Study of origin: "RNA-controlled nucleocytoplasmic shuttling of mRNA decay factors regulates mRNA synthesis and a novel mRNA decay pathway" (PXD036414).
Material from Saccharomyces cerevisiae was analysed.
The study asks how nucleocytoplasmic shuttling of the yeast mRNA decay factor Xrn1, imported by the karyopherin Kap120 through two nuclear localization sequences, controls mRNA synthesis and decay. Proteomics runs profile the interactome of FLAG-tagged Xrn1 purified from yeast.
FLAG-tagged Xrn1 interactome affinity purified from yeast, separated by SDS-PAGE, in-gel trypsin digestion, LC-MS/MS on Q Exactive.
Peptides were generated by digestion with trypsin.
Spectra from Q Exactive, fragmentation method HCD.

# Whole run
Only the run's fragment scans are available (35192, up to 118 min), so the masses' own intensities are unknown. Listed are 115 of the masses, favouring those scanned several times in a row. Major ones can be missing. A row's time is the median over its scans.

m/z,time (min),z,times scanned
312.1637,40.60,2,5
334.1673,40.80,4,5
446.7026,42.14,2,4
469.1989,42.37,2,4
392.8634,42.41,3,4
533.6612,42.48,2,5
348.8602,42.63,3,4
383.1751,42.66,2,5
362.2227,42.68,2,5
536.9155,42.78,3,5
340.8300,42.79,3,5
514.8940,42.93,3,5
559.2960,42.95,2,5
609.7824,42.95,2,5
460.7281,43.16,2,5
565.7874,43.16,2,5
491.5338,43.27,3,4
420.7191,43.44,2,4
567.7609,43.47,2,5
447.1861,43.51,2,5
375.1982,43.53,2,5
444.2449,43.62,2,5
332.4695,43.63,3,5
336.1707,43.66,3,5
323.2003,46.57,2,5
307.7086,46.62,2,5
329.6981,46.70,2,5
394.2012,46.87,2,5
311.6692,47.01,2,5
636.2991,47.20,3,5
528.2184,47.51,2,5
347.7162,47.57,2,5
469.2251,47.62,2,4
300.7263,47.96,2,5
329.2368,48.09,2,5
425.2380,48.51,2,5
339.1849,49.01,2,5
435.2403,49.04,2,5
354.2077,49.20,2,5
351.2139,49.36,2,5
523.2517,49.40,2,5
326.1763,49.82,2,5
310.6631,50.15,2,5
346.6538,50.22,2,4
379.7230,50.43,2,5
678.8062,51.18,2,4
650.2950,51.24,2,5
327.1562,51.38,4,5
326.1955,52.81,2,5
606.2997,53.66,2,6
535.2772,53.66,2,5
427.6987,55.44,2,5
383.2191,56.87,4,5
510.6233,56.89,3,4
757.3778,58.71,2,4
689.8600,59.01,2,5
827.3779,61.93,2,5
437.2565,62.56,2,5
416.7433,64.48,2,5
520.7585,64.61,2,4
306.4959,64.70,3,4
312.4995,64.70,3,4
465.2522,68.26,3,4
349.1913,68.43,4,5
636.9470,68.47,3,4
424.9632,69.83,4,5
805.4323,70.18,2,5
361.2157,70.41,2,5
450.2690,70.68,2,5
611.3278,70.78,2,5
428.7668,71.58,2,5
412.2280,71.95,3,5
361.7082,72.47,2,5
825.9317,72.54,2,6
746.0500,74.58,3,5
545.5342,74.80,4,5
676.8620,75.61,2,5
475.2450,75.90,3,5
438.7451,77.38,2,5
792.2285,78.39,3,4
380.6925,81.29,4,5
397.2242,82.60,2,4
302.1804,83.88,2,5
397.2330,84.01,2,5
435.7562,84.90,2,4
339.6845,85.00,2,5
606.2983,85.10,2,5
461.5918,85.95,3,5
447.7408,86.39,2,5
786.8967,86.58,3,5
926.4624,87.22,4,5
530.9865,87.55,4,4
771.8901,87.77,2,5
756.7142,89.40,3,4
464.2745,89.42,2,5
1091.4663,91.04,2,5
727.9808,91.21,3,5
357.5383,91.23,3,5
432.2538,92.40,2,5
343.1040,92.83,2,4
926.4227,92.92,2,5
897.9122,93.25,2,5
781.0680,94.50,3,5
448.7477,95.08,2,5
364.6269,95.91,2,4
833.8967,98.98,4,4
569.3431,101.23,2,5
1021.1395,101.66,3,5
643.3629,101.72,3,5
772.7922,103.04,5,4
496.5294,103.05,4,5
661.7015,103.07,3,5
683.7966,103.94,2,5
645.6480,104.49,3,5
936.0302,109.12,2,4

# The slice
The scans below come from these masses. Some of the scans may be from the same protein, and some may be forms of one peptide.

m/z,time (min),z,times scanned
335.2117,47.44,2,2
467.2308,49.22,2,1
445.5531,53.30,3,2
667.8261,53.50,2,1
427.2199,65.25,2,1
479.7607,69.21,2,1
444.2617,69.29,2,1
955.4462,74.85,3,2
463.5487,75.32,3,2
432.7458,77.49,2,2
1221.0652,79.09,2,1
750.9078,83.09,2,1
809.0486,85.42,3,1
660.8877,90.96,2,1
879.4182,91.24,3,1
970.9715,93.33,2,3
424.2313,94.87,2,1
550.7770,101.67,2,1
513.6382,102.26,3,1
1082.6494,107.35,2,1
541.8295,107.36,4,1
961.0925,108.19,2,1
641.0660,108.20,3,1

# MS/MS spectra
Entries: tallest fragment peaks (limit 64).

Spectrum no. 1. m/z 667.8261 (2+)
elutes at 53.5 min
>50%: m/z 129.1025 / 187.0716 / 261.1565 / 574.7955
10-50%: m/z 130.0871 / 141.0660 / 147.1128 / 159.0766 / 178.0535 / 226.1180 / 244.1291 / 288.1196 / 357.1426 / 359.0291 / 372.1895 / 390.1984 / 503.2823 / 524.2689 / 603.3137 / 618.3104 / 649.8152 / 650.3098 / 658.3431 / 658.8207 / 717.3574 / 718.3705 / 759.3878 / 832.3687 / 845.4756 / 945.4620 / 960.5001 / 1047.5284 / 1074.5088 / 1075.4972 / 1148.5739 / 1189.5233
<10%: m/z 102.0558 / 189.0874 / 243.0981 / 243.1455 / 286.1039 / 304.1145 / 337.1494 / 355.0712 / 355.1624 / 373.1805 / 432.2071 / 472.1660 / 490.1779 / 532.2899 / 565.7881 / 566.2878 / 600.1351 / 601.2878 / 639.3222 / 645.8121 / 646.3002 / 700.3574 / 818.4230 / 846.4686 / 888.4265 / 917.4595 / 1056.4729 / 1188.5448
Likeliest peptide: GETSDKVDIENK [almost certain]
What each peak is:
imm E: 102.06
y(1)-H2O: 129.10
y(1)-NH3: 130.09
y(1): 147.11
a(2): 159.08
b(2): 187.07
int. TS: 189.09
y(2)-H2O: 243.15
y(2)-NH3: 244.13
y(2): 261.16
int. TSD-H2O: 286.10
b(3): 288.12
int. TSD: 304.11
b(4)-H2O: 357.14
y(3)-H2O: 372.19
y(3): 390.20
int. TSDK: 432.21
b(5)-H2O: 472.17
b(5): 490.18
y(4): 503.28
y(9)^2+: 524.27
y(10)-H2O^2+: 565.79
y(10)-NH3^2+: 566.29
y(10)^2+: 574.80
y(5)-NH3: 601.29
y(5): 618.31
y(11)^2+: 639.32
precursor-H2O^2+: 658.82
y(6)-NH3: 700.36
b(8): 832.37
y(7): 845.48
a(9): 917.46
b(9): 945.46
y(8): 960.50
y(9): 1047.53
b(10): 1074.51
y(10): 1148.57
b(11): 1188.54

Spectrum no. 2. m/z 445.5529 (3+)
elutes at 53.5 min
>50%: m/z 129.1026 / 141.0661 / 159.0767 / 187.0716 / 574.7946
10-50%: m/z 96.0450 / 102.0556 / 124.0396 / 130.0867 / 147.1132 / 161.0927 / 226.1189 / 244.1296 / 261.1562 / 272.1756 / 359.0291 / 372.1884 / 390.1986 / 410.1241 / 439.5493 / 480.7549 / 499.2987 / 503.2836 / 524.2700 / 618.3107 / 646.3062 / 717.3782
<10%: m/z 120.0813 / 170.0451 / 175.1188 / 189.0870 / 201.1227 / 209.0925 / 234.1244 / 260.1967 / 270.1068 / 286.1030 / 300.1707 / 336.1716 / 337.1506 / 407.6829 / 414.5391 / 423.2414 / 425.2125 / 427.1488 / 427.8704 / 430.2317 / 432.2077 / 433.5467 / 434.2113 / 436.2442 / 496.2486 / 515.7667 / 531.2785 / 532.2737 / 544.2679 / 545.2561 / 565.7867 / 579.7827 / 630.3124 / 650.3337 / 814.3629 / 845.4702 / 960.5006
Same neutral mass as scan 1, at another charge and at about the same time. Shared peaks include that scan's y(2), y(3), y(4), y(5), y(7), y(8), y(9)^2+ and y(10)^2+.
Likeliest peptide: GETSDKVDIENK [almost certain]
What each peak is:
imm E: 102.06
y(1)-H2O: 129.10
y(1)-NH3: 130.09
y(1): 147.11
a(2): 159.08
int. TS-CO: 161.09
b(2): 187.07
int. TS: 189.09
y(2)-NH3: 244.13
y(2): 261.16
b(3)-H2O: 270.11
y(3)-H2O: 372.19
y(3): 390.20
b(8)-H2O^2+: 407.68
y(7)^2+: 423.24
int. SDKV: 430.23
int. TSDK: 432.21
precursor-H2O^3+: 439.55
y(8)^2+: 480.75
y(4): 503.28
y(9)^2+: 524.27
y(10)-H2O^2+: 565.79
y(10)^2+: 574.79
y(5): 618.31
y(11)-H2O^2+: 630.31
y(6): 717.38
b(8)-H2O: 814.36
y(7): 845.47
y(8): 960.50

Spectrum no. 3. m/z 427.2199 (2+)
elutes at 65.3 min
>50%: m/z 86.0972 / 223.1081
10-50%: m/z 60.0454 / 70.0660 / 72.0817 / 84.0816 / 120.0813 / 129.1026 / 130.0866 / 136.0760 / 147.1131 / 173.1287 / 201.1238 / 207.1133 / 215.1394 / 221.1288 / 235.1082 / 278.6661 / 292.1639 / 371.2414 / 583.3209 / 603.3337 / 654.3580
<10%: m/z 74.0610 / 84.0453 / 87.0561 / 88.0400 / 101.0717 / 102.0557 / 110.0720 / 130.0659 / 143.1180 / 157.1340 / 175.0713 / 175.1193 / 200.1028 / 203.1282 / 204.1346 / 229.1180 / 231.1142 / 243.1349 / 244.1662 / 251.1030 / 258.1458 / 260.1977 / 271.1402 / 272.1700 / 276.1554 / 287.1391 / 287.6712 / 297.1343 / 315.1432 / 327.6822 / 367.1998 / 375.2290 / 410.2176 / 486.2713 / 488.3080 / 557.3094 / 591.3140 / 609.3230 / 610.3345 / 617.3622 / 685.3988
Likeliest peptide: SYDLVEK [almost certain]
What each peak is:
a(1): 60.05
imm V: 72.08
imm E-H2O: 84.05
imm K-NH3: 84.08
imm L/I: 86.10
imm D: 88.04
imm E: 102.06
y(1)-H2O: 129.10
y(1)-NH3: 130.09
imm Y: 136.08
y(1): 147.11
a(2): 223.11
b(2): 251.10
y(2)-H2O: 258.15
y(2): 276.16
y(4): 488.31
y(5): 603.33
Probable second peptide in the scan: SIAPDVPR [z=2] - y(1) 175.12, b(2) 201.12, y(2) 272.17, y(3) 371.24, y(4) 486.27, y(5) 583.32, y(6) 654.36

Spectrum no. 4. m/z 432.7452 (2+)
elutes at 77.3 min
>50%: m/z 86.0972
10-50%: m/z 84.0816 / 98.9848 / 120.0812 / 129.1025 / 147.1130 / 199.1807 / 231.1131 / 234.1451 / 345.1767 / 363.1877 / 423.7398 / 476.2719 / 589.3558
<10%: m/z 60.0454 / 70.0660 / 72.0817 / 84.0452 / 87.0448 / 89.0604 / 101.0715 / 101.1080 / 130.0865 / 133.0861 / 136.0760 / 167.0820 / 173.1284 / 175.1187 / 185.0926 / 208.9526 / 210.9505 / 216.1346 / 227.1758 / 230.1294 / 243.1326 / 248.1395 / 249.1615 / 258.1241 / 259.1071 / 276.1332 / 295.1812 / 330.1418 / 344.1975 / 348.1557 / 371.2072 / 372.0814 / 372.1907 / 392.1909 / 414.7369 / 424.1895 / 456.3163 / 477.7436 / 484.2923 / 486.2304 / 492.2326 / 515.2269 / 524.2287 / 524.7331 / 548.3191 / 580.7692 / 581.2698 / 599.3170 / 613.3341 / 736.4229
Likeliest peptide: QFLLESK [almost certain]
What each peak is:
imm S: 60.05
imm E-H2O: 84.05
imm K-NH3: 84.08
imm L/I: 86.10
a(1): 101.07
imm K: 101.11
imm F: 120.08
y(1)-H2O: 129.10
y(1)-NH3: 130.09
y(1): 147.11
int. LL-CO: 199.18
y(2)-H2O: 216.13
int. LL: 227.18
y(4)-NH3^2+: 230.13
y(2): 234.15
int. LE: 243.13
a(2): 248.14
b(2)-H2O: 258.12
b(2)-NH3: 259.11
b(2): 276.13
y(5)^2+: 295.18
y(3)-H2O: 345.18
y(3): 363.19
b(3)-H2O: 371.21
b(3)-NH3: 372.19
precursor-H2O^2+: 423.74
y(4): 476.27
b(4)-H2O: 484.29
y(5): 589.36
b(5)-H2O: 613.33
y(6): 736.42

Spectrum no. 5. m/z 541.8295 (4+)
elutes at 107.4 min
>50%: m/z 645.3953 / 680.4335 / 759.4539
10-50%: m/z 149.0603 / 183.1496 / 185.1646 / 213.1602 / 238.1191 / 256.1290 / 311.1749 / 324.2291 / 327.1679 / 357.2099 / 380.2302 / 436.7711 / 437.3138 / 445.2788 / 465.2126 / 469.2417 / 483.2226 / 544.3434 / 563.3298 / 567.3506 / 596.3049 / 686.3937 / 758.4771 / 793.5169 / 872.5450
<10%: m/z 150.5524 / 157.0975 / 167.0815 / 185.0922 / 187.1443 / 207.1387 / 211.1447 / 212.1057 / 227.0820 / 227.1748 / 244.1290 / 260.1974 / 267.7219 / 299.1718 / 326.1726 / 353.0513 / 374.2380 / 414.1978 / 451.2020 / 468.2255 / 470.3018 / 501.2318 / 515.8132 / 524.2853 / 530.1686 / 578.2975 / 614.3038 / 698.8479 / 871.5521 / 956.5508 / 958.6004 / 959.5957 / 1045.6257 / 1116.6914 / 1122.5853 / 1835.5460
Likeliest peptide: KDPIILIPSAASSILTVANIK [almost certain]
What each peak is:
int. PS-CO: 157.10
int. PS-H2O: 167.08
int. PI-CO: 183.15
int. PS: 185.09
int. PI: 211.14
int. II: 227.17
int. PSA-H2O: 238.12
b(2): 244.13
int. PSA: 256.13
y(2): 260.20
int. ANI: 299.17
int. PII: 324.23
int. DPI: 326.17
int. PSAA: 327.17
y(3)-NH3: 357.21
y(3): 374.24
int. PSAAS: 414.20
int. PIIL: 437.31
y(4): 445.28
int. PSAASS: 501.23
b(10)-H2O^2+: 515.81
y(5): 544.34
b(5): 567.35
y(6): 645.40
b(6): 680.43
y(14)^2+: 686.39
y(7): 758.48
b(7): 793.52
y(8): 871.55
y(9): 958.60
b(9)-H2O: 959.60
y(10): 1045.63

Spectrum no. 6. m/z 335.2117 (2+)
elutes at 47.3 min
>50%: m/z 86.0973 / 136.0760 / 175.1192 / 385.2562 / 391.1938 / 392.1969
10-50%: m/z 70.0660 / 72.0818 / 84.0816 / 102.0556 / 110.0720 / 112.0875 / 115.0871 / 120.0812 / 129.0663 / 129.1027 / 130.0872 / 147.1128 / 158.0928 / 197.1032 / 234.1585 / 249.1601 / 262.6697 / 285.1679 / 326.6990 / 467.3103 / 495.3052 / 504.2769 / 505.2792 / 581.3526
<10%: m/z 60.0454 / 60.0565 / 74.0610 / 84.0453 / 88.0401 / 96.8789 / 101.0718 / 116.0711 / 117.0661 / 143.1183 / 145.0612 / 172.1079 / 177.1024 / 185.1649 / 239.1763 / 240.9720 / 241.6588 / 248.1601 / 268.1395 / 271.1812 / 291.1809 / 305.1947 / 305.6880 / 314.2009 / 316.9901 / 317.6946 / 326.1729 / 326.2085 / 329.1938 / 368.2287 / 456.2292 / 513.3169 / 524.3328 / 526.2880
Likeliest peptide: no peptide assigned

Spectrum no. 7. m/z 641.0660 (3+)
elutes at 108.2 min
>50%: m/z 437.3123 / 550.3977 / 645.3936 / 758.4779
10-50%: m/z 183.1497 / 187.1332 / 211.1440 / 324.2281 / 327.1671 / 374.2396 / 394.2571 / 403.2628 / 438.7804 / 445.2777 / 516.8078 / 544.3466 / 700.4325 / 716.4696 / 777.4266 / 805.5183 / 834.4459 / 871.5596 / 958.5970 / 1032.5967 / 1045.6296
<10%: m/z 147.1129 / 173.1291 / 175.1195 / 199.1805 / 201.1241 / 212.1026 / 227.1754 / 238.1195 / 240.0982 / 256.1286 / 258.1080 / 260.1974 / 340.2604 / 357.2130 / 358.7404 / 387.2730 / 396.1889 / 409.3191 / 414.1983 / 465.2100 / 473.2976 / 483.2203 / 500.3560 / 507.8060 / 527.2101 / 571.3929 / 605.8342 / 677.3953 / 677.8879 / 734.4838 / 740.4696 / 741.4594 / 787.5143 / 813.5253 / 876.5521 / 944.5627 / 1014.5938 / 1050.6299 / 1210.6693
Compared with scan 5, the neutral mass is about 243.11 Da lighter. Recurring here: scan 5's y(3), y(4), y(5), y(6), y(7), y(8), y(9) and y(10). Moved by the same mass: that scan's b(6) to 437.31 (b(4) here), b(7) to 550.40 (b(5) here).
Likeliest peptide: PIILIPSAASSILTVANIK [almost certain]
What each peak is:
y(1): 147.11
int. SI-CO: 173.13
a(2): 183.15
int. II-CO: 199.18
int. SI: 201.12
b(2): 211.14
int. II: 227.18
int. PSA-H2O: 238.12
int. PSA: 256.13
y(2): 260.20
b(3): 324.23
int. PSAA: 327.17
int. IIL: 340.26
y(3)-NH3: 357.21
y(3): 374.24
a(4): 409.32
int. PSAAS: 414.20
b(4): 437.31
y(4): 445.28
y(5): 544.35
b(5): 550.40
y(6): 645.39
y(14)-H2O^2+: 677.40
y(14)-NH3^2+: 677.89
b(7)-H2O: 716.47
b(7): 734.48
y(7)-H2O: 740.47
y(7): 758.48
b(8)-H2O: 787.51
b(8): 805.52
y(8): 871.56
b(9): 876.55
y(9): 958.60
y(10): 1045.63
b(11): 1050.63

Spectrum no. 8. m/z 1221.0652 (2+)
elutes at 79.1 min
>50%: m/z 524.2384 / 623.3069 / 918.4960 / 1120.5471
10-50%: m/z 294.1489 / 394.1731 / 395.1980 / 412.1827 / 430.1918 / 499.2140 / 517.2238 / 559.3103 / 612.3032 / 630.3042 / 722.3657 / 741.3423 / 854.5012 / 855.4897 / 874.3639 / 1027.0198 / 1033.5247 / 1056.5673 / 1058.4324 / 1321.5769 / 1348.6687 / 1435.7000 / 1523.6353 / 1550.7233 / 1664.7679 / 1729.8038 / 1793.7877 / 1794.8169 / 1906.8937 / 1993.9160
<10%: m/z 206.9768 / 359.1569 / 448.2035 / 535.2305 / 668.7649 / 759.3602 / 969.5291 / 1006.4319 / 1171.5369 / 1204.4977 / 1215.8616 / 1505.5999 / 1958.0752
Likeliest peptide: STTSASLENDSEVSDPVVVETM[Oxidation]K [almost certain]
What each peak is:
y(2): 294.15
b(4)-H2O: 359.16
y(3): 395.20
b(5)-H2O: 430.19
b(5): 448.20
b(6)-H2O: 517.22
y(4): 524.24
b(6): 535.23
y(5)-CH4SO: 559.31
y(5): 623.31
b(7)-H2O: 630.30
y(8)-CH4SO: 854.50
y(8): 918.50
y(9)-CH4SO: 969.53
b(10): 1006.43
y(9): 1033.52
y(10): 1120.55
b(12)-H2O: 1204.50
b(13): 1321.58
y(12): 1348.67
y(13): 1435.70
b(15): 1523.64
y(14): 1550.72
y(15): 1664.77
y(16)-CH4SO: 1729.80
y(17): 1906.89
y(18): 1993.92

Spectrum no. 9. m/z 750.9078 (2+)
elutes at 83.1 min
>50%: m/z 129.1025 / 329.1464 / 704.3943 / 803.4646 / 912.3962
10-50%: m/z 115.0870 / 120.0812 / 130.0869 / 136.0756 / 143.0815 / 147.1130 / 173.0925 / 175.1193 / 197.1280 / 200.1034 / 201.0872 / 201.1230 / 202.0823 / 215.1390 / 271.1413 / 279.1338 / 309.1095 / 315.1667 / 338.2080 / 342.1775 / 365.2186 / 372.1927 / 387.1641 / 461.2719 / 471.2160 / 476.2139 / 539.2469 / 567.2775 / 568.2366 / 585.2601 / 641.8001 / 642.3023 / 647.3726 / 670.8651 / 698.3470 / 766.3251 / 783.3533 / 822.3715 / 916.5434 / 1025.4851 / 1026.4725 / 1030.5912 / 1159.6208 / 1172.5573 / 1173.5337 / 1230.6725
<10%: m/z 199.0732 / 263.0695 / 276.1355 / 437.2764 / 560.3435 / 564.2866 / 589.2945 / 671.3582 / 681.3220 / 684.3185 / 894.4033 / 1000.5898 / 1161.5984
Likeliest peptide: AAQAENIVGSVSNLK [almost certain]
What each peak is:
a(2): 115.09
y(1)-H2O: 129.10
y(1)-NH3: 130.09
b(2): 143.08
y(1): 147.11
int. AQ: 200.10
int. SN: 202.08
b(3): 271.14
int. SNL: 315.17
b(4): 342.18
y(4): 461.27
b(5): 471.22
y(5): 560.34
b(6)-NH3: 568.24
b(6): 585.26
y(6): 647.37
y(13)-H2O^2+: 670.87
y(13)-NH3^2+: 671.36
b(7)-NH3: 681.32
b(7): 698.35
y(7): 704.39
y(8): 803.46
y(9): 916.54
y(10): 1030.59
y(11): 1159.62
y(12): 1230.67
Probable second peptide in the scan: AEQFLETDSDFAK [z=2] - b(2) 201.09, b(3) 329.15, y(3) 365.22, b(4) 476.21, y(5) 567.28, b(5) 589.29, y(7) 783.35, y(8) 912.40, y(9) 1025.49

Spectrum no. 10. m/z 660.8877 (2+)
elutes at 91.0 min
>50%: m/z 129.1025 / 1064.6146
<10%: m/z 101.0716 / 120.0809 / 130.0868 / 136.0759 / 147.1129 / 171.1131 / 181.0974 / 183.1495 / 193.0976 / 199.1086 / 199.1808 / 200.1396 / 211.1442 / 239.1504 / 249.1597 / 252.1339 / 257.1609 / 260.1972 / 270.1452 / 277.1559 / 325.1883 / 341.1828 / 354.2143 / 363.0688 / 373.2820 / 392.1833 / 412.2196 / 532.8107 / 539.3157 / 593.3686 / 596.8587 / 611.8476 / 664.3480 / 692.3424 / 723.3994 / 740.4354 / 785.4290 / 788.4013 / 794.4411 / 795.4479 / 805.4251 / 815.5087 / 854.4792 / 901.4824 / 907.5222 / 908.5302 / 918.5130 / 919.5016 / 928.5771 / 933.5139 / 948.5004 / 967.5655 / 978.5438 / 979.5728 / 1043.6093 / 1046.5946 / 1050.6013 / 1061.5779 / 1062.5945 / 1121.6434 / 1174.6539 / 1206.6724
Likeliest peptide: GAKPINFGYLIK [almost certain]
What each peak is:
a(2): 101.07
imm F: 120.08
y(1)-H2O: 129.10
y(1)-NH3: 130.09
imm Y: 136.08
y(1): 147.11
int. PI-CO: 183.15
int. AK: 200.14
int. PI: 211.14
b(3)-H2O: 239.15
int. YL-CO: 249.16
b(3): 257.16
y(2): 260.20
int. YL: 277.16
int. PIN: 325.19
b(4): 354.21
y(3): 373.28
y(9)^2+: 532.81
y(5): 593.37
y(10)^2+: 596.86
int. PINFGY: 692.34
y(6): 740.44
b(8): 785.43
y(7): 854.48
b(9): 948.50
y(8): 967.57
b(10): 1061.58
y(9): 1064.61
b(11): 1174.65

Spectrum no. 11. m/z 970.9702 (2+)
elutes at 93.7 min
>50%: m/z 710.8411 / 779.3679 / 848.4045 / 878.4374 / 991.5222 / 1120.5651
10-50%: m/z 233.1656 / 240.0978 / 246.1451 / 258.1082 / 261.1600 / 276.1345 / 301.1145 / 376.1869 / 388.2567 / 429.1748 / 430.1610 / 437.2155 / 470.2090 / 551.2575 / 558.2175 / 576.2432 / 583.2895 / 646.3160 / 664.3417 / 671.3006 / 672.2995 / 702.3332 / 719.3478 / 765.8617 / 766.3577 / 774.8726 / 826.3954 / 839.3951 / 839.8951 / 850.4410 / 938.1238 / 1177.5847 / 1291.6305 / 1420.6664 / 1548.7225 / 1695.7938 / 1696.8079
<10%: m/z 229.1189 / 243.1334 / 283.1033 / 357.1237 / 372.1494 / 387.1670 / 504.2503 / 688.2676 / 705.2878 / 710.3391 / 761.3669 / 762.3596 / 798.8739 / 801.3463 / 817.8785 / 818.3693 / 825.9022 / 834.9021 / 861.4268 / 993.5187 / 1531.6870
Likeliest peptide: not identified

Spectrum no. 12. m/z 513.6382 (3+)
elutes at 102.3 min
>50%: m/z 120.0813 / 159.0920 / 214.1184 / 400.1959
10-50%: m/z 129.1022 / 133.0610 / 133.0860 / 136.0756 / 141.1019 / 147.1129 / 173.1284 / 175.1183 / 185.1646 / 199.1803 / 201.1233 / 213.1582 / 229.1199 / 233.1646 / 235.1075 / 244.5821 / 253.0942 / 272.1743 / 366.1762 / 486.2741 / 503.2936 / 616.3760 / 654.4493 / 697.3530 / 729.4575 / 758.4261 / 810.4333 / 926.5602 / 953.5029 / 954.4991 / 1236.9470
Likeliest peptide: DIKPENILLNITR [highly likely]
What each peak is:
y(1): 175.12
a(2): 201.12
b(2): 229.12
y(4)-NH3: 486.27
y(4): 503.29
y(5): 616.38
b(6): 697.35
y(6): 729.46
b(7): 810.43

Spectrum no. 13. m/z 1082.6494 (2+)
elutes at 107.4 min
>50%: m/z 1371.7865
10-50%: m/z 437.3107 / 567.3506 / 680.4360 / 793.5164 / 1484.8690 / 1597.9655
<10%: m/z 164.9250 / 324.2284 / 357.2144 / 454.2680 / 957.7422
Same neutral mass as scan 5, at another charge and at about the same time. The peaks in common include that scan's b(5), b(6) and b(7).
Likeliest peptide: KDPIILIPSAASSILTVANIK [about even]
What each peak is:
int. PII: 324.23
y(3)-NH3: 357.21
int. PIIL: 437.31
b(4): 454.27
b(5): 567.35
b(6): 680.44
b(7): 793.52
y(14): 1371.79
y(15): 1484.87
y(16): 1597.97

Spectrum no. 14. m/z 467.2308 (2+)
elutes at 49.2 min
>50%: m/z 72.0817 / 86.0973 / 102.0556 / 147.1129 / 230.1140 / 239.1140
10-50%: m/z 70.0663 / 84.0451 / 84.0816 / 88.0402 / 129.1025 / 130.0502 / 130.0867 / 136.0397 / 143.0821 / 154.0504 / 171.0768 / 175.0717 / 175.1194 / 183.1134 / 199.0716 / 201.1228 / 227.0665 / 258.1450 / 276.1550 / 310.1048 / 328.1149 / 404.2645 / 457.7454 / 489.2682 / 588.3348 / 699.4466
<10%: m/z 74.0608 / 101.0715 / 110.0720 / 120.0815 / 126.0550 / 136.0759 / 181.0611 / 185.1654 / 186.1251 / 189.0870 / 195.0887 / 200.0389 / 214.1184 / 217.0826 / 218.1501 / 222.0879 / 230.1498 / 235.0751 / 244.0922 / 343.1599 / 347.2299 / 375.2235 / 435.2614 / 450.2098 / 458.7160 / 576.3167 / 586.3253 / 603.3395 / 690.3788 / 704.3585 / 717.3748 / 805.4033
Likeliest peptide: ESEVNVEK [almost certain]
What each peak is:
imm V: 72.08
imm E-H2O: 84.05
imm K-NH3: 84.08
a(1): 102.06
y(1)-H2O: 129.10
y(1)-NH3: 130.09
y(1): 147.11
a(2): 189.09
b(2)-H2O: 199.07
b(2): 217.08
y(2)-H2O: 258.15
y(2): 276.16
b(3)-H2O: 328.11
int. EVN: 343.16
y(3): 375.22
precursor-NH3^2+: 458.72
y(4): 489.27
y(5): 588.33
y(6): 717.37

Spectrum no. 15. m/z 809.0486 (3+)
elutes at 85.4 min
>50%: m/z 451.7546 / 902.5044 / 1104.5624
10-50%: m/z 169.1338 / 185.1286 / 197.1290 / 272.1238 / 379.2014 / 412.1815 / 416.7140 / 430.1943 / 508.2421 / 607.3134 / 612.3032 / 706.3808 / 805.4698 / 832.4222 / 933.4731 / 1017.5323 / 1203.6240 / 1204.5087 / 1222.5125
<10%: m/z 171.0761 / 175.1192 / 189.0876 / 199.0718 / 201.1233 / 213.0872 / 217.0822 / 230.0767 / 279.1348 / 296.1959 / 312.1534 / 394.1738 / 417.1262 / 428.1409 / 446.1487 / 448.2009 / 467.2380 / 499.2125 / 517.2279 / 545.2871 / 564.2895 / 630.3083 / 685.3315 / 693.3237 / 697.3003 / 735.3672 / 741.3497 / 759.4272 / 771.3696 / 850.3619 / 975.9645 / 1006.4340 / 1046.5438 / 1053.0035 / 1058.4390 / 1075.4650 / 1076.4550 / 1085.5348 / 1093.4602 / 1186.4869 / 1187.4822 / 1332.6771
Against scan 8, the neutral mass is about 15.99 Da lighter. Recurring here: scan 8's b(5) and b(10). Shifted by that mass: scan 8's y(3) to 379.20, y(4) to 508.24, y(5) to 607.31, y(8) to 902.50, y(9) to 1017.53.
Likeliest peptide: STTSASLENDSEVSDPVVVETMK [almost certain]
What each peak is:
int. PV-CO: 169.13
b(2)-H2O: 171.08
b(2): 189.09
int. PV: 197.13
int. SE-H2O: 199.07
int. SL: 201.12
int. DP: 213.09
int. SE: 217.08
int. ND: 230.08
b(3)-H2O: 272.12
int. PVV: 296.20
int. DPV: 312.15
y(3): 379.20
b(5)-H2O: 430.19
b(5): 448.20
y(8)^2+: 451.75
y(4): 508.24
b(6)-H2O: 517.23
y(5): 607.31
b(7)-H2O: 630.31
y(6): 706.38
y(8): 902.50
b(10): 1006.43
y(9): 1017.53
b(11)-H2O: 1075.47
b(11): 1093.46
y(10): 1104.56
y(11): 1203.62
b(12)-H2O: 1204.51
b(12): 1222.51
y(12): 1332.68

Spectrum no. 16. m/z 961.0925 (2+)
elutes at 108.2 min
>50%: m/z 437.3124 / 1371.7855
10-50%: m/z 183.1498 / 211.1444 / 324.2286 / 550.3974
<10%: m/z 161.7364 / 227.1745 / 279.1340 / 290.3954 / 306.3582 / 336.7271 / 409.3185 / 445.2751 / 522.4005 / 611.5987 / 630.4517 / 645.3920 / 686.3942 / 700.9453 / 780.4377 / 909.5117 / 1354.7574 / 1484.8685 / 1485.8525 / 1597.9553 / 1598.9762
Same neutral mass as scan 7, at another charge and at about the same time. Shared peaks include that scan's b(2), b(3), b(4), b(5), y(4) and y(6).
Likeliest peptide: PIILIPSAASSILTVANIK [highly likely]
What each peak is:
a(2): 183.15
b(2): 211.14
int. II: 227.17
b(3): 324.23
a(4): 409.32
b(4): 437.31
y(4): 445.28
a(5): 522.40
b(5): 550.40
y(6): 645.39
y(14)^2+: 686.39
y(14)-NH3: 1354.76
y(14): 1371.79
y(15): 1484.87
y(16): 1597.96

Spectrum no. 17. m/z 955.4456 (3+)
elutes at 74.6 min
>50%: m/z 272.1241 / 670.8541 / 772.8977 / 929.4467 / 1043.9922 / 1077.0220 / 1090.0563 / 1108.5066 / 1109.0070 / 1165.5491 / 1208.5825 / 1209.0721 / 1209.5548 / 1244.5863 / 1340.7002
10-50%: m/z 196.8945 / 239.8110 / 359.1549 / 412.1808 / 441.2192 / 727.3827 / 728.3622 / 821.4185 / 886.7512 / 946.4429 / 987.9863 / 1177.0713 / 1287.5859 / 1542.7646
Likeliest peptide: STTSASLEN[Deamidated]DSEVSDPVVVETM[Oxidation]KHER [less likely]; alternatively STTSASLENDSEVSDPVVVETM[Oxidation]KHER via the M+1 peak [less likely]
Either deamidation, or the instrument picked a heavier isotope.
What each peak is for the first candidate:
b(3)-H2O: 272.12
b(4)-H2O: 359.15
y(3): 441.22
y(11)^2+: 670.85
y(12)^2+: 728.36
y(14)^2+: 821.42
y(16)^2+: 929.45
y(7): 946.44
y(19)^2+: 1109.01
y(20)^2+: 1165.55
y(21)-CH4SO^2+: 1177.07
y(21)^2+: 1209.07
y(22)^2+: 1244.59
y(11): 1340.70
y(13): 1542.76

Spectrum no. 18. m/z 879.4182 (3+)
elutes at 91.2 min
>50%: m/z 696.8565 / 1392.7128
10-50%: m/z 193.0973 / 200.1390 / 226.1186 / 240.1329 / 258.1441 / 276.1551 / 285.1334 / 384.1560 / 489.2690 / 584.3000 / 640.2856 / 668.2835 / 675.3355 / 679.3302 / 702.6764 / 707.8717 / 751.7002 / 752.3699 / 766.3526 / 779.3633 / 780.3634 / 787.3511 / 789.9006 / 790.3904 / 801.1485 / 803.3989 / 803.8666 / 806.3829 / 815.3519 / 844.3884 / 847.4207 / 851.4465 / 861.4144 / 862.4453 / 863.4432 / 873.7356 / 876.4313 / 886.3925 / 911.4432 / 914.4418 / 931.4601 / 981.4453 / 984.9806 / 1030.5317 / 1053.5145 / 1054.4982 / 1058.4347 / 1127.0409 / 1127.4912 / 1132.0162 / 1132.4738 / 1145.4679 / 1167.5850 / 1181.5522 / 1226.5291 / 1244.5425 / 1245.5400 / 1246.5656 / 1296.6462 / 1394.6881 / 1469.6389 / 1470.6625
Likeliest peptide: GYYFHFAGDSVPQHVQQWNVEK [almost certain]
What each peak is:
a(2): 193.10
int. PQ: 226.12
y(2)-H2O: 258.14
y(2): 276.16
int. FH: 285.13
b(3): 384.16
y(4): 489.27
y(9)^2+: 584.30
a(5): 640.29
b(5): 668.28
y(5): 675.34
y(11)^2+: 696.86
y(19)^3+: 751.70
a(6): 787.35
y(13)^2+: 789.90
y(6): 803.40
b(14)^2+: 803.87
b(6): 815.35
b(15)-H2O^2+: 844.39
y(14)^2+: 847.42
precursor-NH3^3+: 873.74
b(7): 886.39
y(16)^2+: 911.44
y(7)-NH3: 914.44
y(7): 931.46
b(17)^2+: 981.45
y(17)^2+: 984.98
y(8): 1030.53
y(18)^2+: 1053.51
b(9): 1058.43
y(19)^2+: 1127.04
b(10): 1145.47
y(9): 1167.59
b(11)-H2O: 1226.53
b(11): 1244.54
b(11) isotope: 1245.54
y(11): 1392.71
b(13): 1469.64

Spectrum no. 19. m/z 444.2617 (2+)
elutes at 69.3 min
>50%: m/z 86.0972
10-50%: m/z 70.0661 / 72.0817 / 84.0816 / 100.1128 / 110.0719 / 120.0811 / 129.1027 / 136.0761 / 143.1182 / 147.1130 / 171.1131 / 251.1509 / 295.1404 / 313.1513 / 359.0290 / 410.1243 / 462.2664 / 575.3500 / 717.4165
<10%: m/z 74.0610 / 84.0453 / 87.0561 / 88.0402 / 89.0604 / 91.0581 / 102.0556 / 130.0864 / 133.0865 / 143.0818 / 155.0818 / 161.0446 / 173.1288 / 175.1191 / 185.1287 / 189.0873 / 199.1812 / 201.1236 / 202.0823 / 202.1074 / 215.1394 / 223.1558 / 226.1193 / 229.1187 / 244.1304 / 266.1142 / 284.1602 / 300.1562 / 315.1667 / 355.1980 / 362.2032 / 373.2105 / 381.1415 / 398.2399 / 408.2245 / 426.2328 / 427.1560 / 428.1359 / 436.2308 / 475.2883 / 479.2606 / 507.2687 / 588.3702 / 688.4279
Likeliest peptide: AVEILGSAK [highly likely]
What each peak is:
imm V: 72.08
imm E-H2O: 84.05
imm K-NH3: 84.08
imm L/I: 86.10
imm E: 102.06
y(1)-H2O: 129.10
y(1)-NH3: 130.09
a(2): 143.12
y(1): 147.11
b(2): 171.11
y(2)-NH3: 201.12
b(3): 300.16
y(4): 362.20
y(5): 475.29
y(6): 588.37
y(7): 717.42

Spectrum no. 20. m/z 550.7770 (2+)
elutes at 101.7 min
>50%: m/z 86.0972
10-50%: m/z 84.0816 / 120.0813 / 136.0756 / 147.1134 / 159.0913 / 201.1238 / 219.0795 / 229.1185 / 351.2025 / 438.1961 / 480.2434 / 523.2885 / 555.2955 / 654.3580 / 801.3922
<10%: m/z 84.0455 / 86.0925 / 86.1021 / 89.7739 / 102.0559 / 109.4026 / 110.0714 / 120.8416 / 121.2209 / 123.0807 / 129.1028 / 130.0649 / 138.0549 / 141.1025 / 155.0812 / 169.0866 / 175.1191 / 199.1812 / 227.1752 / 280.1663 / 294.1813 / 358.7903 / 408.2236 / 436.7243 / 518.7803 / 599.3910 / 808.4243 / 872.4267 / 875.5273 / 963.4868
Likeliest peptide: DLAM[Oxidation]VFNFK [almost certain]
What each peak is:
imm K-NH3: 84.08
imm L/I: 86.10
imm F: 120.08
y(1)-H2O: 129.10
y(1): 147.11
a(2): 201.12
int. AM[Oxidation]: 219.08
b(2): 229.12
y(2): 294.18
y(3): 408.22
y(7)^2+: 436.72
precursor-CH4SO^2+: 518.78
y(4): 555.30
y(5): 654.36
y(6): 801.39
y(7): 872.43

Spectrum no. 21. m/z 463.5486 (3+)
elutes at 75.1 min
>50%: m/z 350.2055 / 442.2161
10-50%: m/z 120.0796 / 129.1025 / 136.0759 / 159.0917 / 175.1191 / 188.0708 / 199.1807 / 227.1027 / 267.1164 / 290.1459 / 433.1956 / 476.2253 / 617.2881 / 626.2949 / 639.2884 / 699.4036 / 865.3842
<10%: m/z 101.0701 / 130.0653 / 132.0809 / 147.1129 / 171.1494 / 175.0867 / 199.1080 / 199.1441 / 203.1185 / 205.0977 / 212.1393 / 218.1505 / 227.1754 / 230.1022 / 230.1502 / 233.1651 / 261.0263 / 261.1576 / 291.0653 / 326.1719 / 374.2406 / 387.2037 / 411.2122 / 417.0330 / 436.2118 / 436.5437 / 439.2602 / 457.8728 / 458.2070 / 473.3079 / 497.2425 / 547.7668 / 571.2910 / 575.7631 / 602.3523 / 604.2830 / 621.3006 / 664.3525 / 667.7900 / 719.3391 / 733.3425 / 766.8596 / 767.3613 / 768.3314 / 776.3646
Likeliest peptide: M[Oxidation]FTKPEYWDR [almost certain]
What each peak is:
imm F: 120.08
imm Y: 136.08
imm W: 159.09
y(1): 175.12
y(3)-NH3^2+: 230.10
a(2): 267.12
y(2): 290.15
y(6)^2+: 433.20
precursor-CH4SO^3+: 442.22
precursor-NH3^3+: 457.87
precursor-NH3^3+ isotope: 458.21
y(3): 476.23
y(7)^2+: 497.24
y(8)^2+: 547.77
b(5)-NH3: 604.28
b(5): 621.30
y(4): 639.29
y(5): 768.33
y(6): 865.38

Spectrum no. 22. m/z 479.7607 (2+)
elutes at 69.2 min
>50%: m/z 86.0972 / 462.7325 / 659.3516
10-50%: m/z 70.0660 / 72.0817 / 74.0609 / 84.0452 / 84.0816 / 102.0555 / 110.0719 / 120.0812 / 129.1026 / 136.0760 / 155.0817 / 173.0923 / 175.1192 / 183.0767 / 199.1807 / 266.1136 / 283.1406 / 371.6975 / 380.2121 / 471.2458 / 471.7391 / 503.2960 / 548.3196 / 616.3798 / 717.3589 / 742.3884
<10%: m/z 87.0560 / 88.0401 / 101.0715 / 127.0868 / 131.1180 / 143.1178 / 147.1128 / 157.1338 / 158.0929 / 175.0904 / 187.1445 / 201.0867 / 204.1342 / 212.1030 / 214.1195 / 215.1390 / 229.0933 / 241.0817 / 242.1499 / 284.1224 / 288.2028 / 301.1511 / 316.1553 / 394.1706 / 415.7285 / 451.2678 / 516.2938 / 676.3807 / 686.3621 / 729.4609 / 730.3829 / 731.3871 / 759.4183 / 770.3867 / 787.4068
Likeliest peptide: LQNSPFPR [about even]
What each peak is:
imm P: 70.07
imm Q-NH3: 84.05
imm L/I: 86.10
imm N: 87.06
imm Q: 101.07
imm F: 120.08
y(1)-NH3: 158.09
y(1): 175.12
b(2): 242.15
precursor-NH3^2+: 471.25
y(4): 516.29
y(6): 717.36

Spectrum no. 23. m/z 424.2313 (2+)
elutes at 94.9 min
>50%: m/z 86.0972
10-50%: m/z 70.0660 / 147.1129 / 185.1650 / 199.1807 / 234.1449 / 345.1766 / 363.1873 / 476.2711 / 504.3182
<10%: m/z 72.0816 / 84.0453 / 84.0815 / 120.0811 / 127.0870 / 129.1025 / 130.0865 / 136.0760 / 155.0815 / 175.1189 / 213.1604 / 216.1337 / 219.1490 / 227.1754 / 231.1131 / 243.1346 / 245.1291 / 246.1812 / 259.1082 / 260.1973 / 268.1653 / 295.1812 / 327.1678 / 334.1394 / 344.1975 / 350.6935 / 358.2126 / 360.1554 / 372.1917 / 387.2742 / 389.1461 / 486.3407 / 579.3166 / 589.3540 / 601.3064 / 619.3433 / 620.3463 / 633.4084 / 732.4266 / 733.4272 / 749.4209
Compared with scan 4, this peptide measures about 17.03 Da lighter. Shared peaks include that scan's y(1), y(2), y(3), y(4), y(5) and y(5)^2+. Moved by the same mass: that scan's b(2) to 259.11.
Likeliest peptide: [Gln->pyro-Glu]-QFLLESK [almost certain]
What each peak is:
a(1): 84.05
imm K-NH3: 84.08
imm L/I: 86.10
imm F: 120.08
y(1)-H2O: 129.10
y(1)-NH3: 130.09
y(1): 147.11
int. LL-CO: 199.18
y(2)-H2O: 216.13
int. LL: 227.18
a(2): 231.11
y(2): 234.14
int. LE: 243.13
b(2): 259.11
y(5)^2+: 295.18
a(3): 344.20
y(3)-H2O: 345.18
y(3): 363.19
b(3): 372.19
y(4): 476.27
y(5): 589.35

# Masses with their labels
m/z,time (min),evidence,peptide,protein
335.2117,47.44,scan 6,not assigned,-
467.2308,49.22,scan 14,ESEVNVEK,ORC3
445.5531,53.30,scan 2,GETSDKVDIENK,CDC73
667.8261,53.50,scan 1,GETSDKVDIENK,CDC73
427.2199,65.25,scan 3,SYDLVEK,ORC3
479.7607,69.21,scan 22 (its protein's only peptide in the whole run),LQNSPFPR (only a guess),"KEL1, if the peptide is right (rests on one peptide)"
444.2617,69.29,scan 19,AVEILGSAK,SEA4
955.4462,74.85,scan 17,STTSASLEN[Deamidated]DSEVSDPVVVETM[Oxidation]KHER (only a guess),"CDC73, if the peptide is right"
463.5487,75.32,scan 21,M[Oxidation]FTKPEYWDR,CDC73
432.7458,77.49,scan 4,QFLLESK,CDC73
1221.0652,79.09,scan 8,STTSASLENDSEVSDPVVVETM[Oxidation]K,CDC73
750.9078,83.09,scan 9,AAQAENIVGSVSNLK,SEA4
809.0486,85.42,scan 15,STTSASLENDSEVSDPVVVETMK,CDC73
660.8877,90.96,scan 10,GAKPINFGYLIK,CDC73
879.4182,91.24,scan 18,GYYFHFAGDSVPQHVQQWNVEK,CDC73
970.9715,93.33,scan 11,not assigned,-
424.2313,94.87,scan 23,[Gln->pyro-Glu]-QFLLESK,CDC73
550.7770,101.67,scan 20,DLAM[Oxidation]VFNFK,ORC3
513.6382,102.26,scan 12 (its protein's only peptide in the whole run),DIKPENILLNITR,DUN1 (rests on one peptide)
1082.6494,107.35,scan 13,KDPIILIPSAASSILTVANIK (uncertain),"CDC73, if the peptide is right"
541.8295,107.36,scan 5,KDPIILIPSAASSILTVANIK,CDC73
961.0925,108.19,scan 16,PIILIPSAASSILTVANIK,CDC73
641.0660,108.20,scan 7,PIILIPSAASSILTVANIK,CDC73

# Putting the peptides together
- Scans 1, 2, 4, 5, 7, 8, 10, 15, 16, 18, 21 and 23: 8 peptides of Cell division control protein 73 (CDC73, Q06697). These scans cover residues 125-136, 147-169, 183-194, 236-263, 301-310 and 340-361 of its 393 residues. Scans 13 and 17 may belong here too.
- Scans 3, 14 and 20: 3 peptides of Origin recognition complex subunit 3 (ORC3, P54790). These scans cover residues 49-56, 198-206 and 604-610 of its 616 residues.
- Scans 9 and 19: 2 peptides of SEH-associated protein 4 (SEA4, P38164). These scans cover residues 114-128 and 678-686 of its 1038 residues.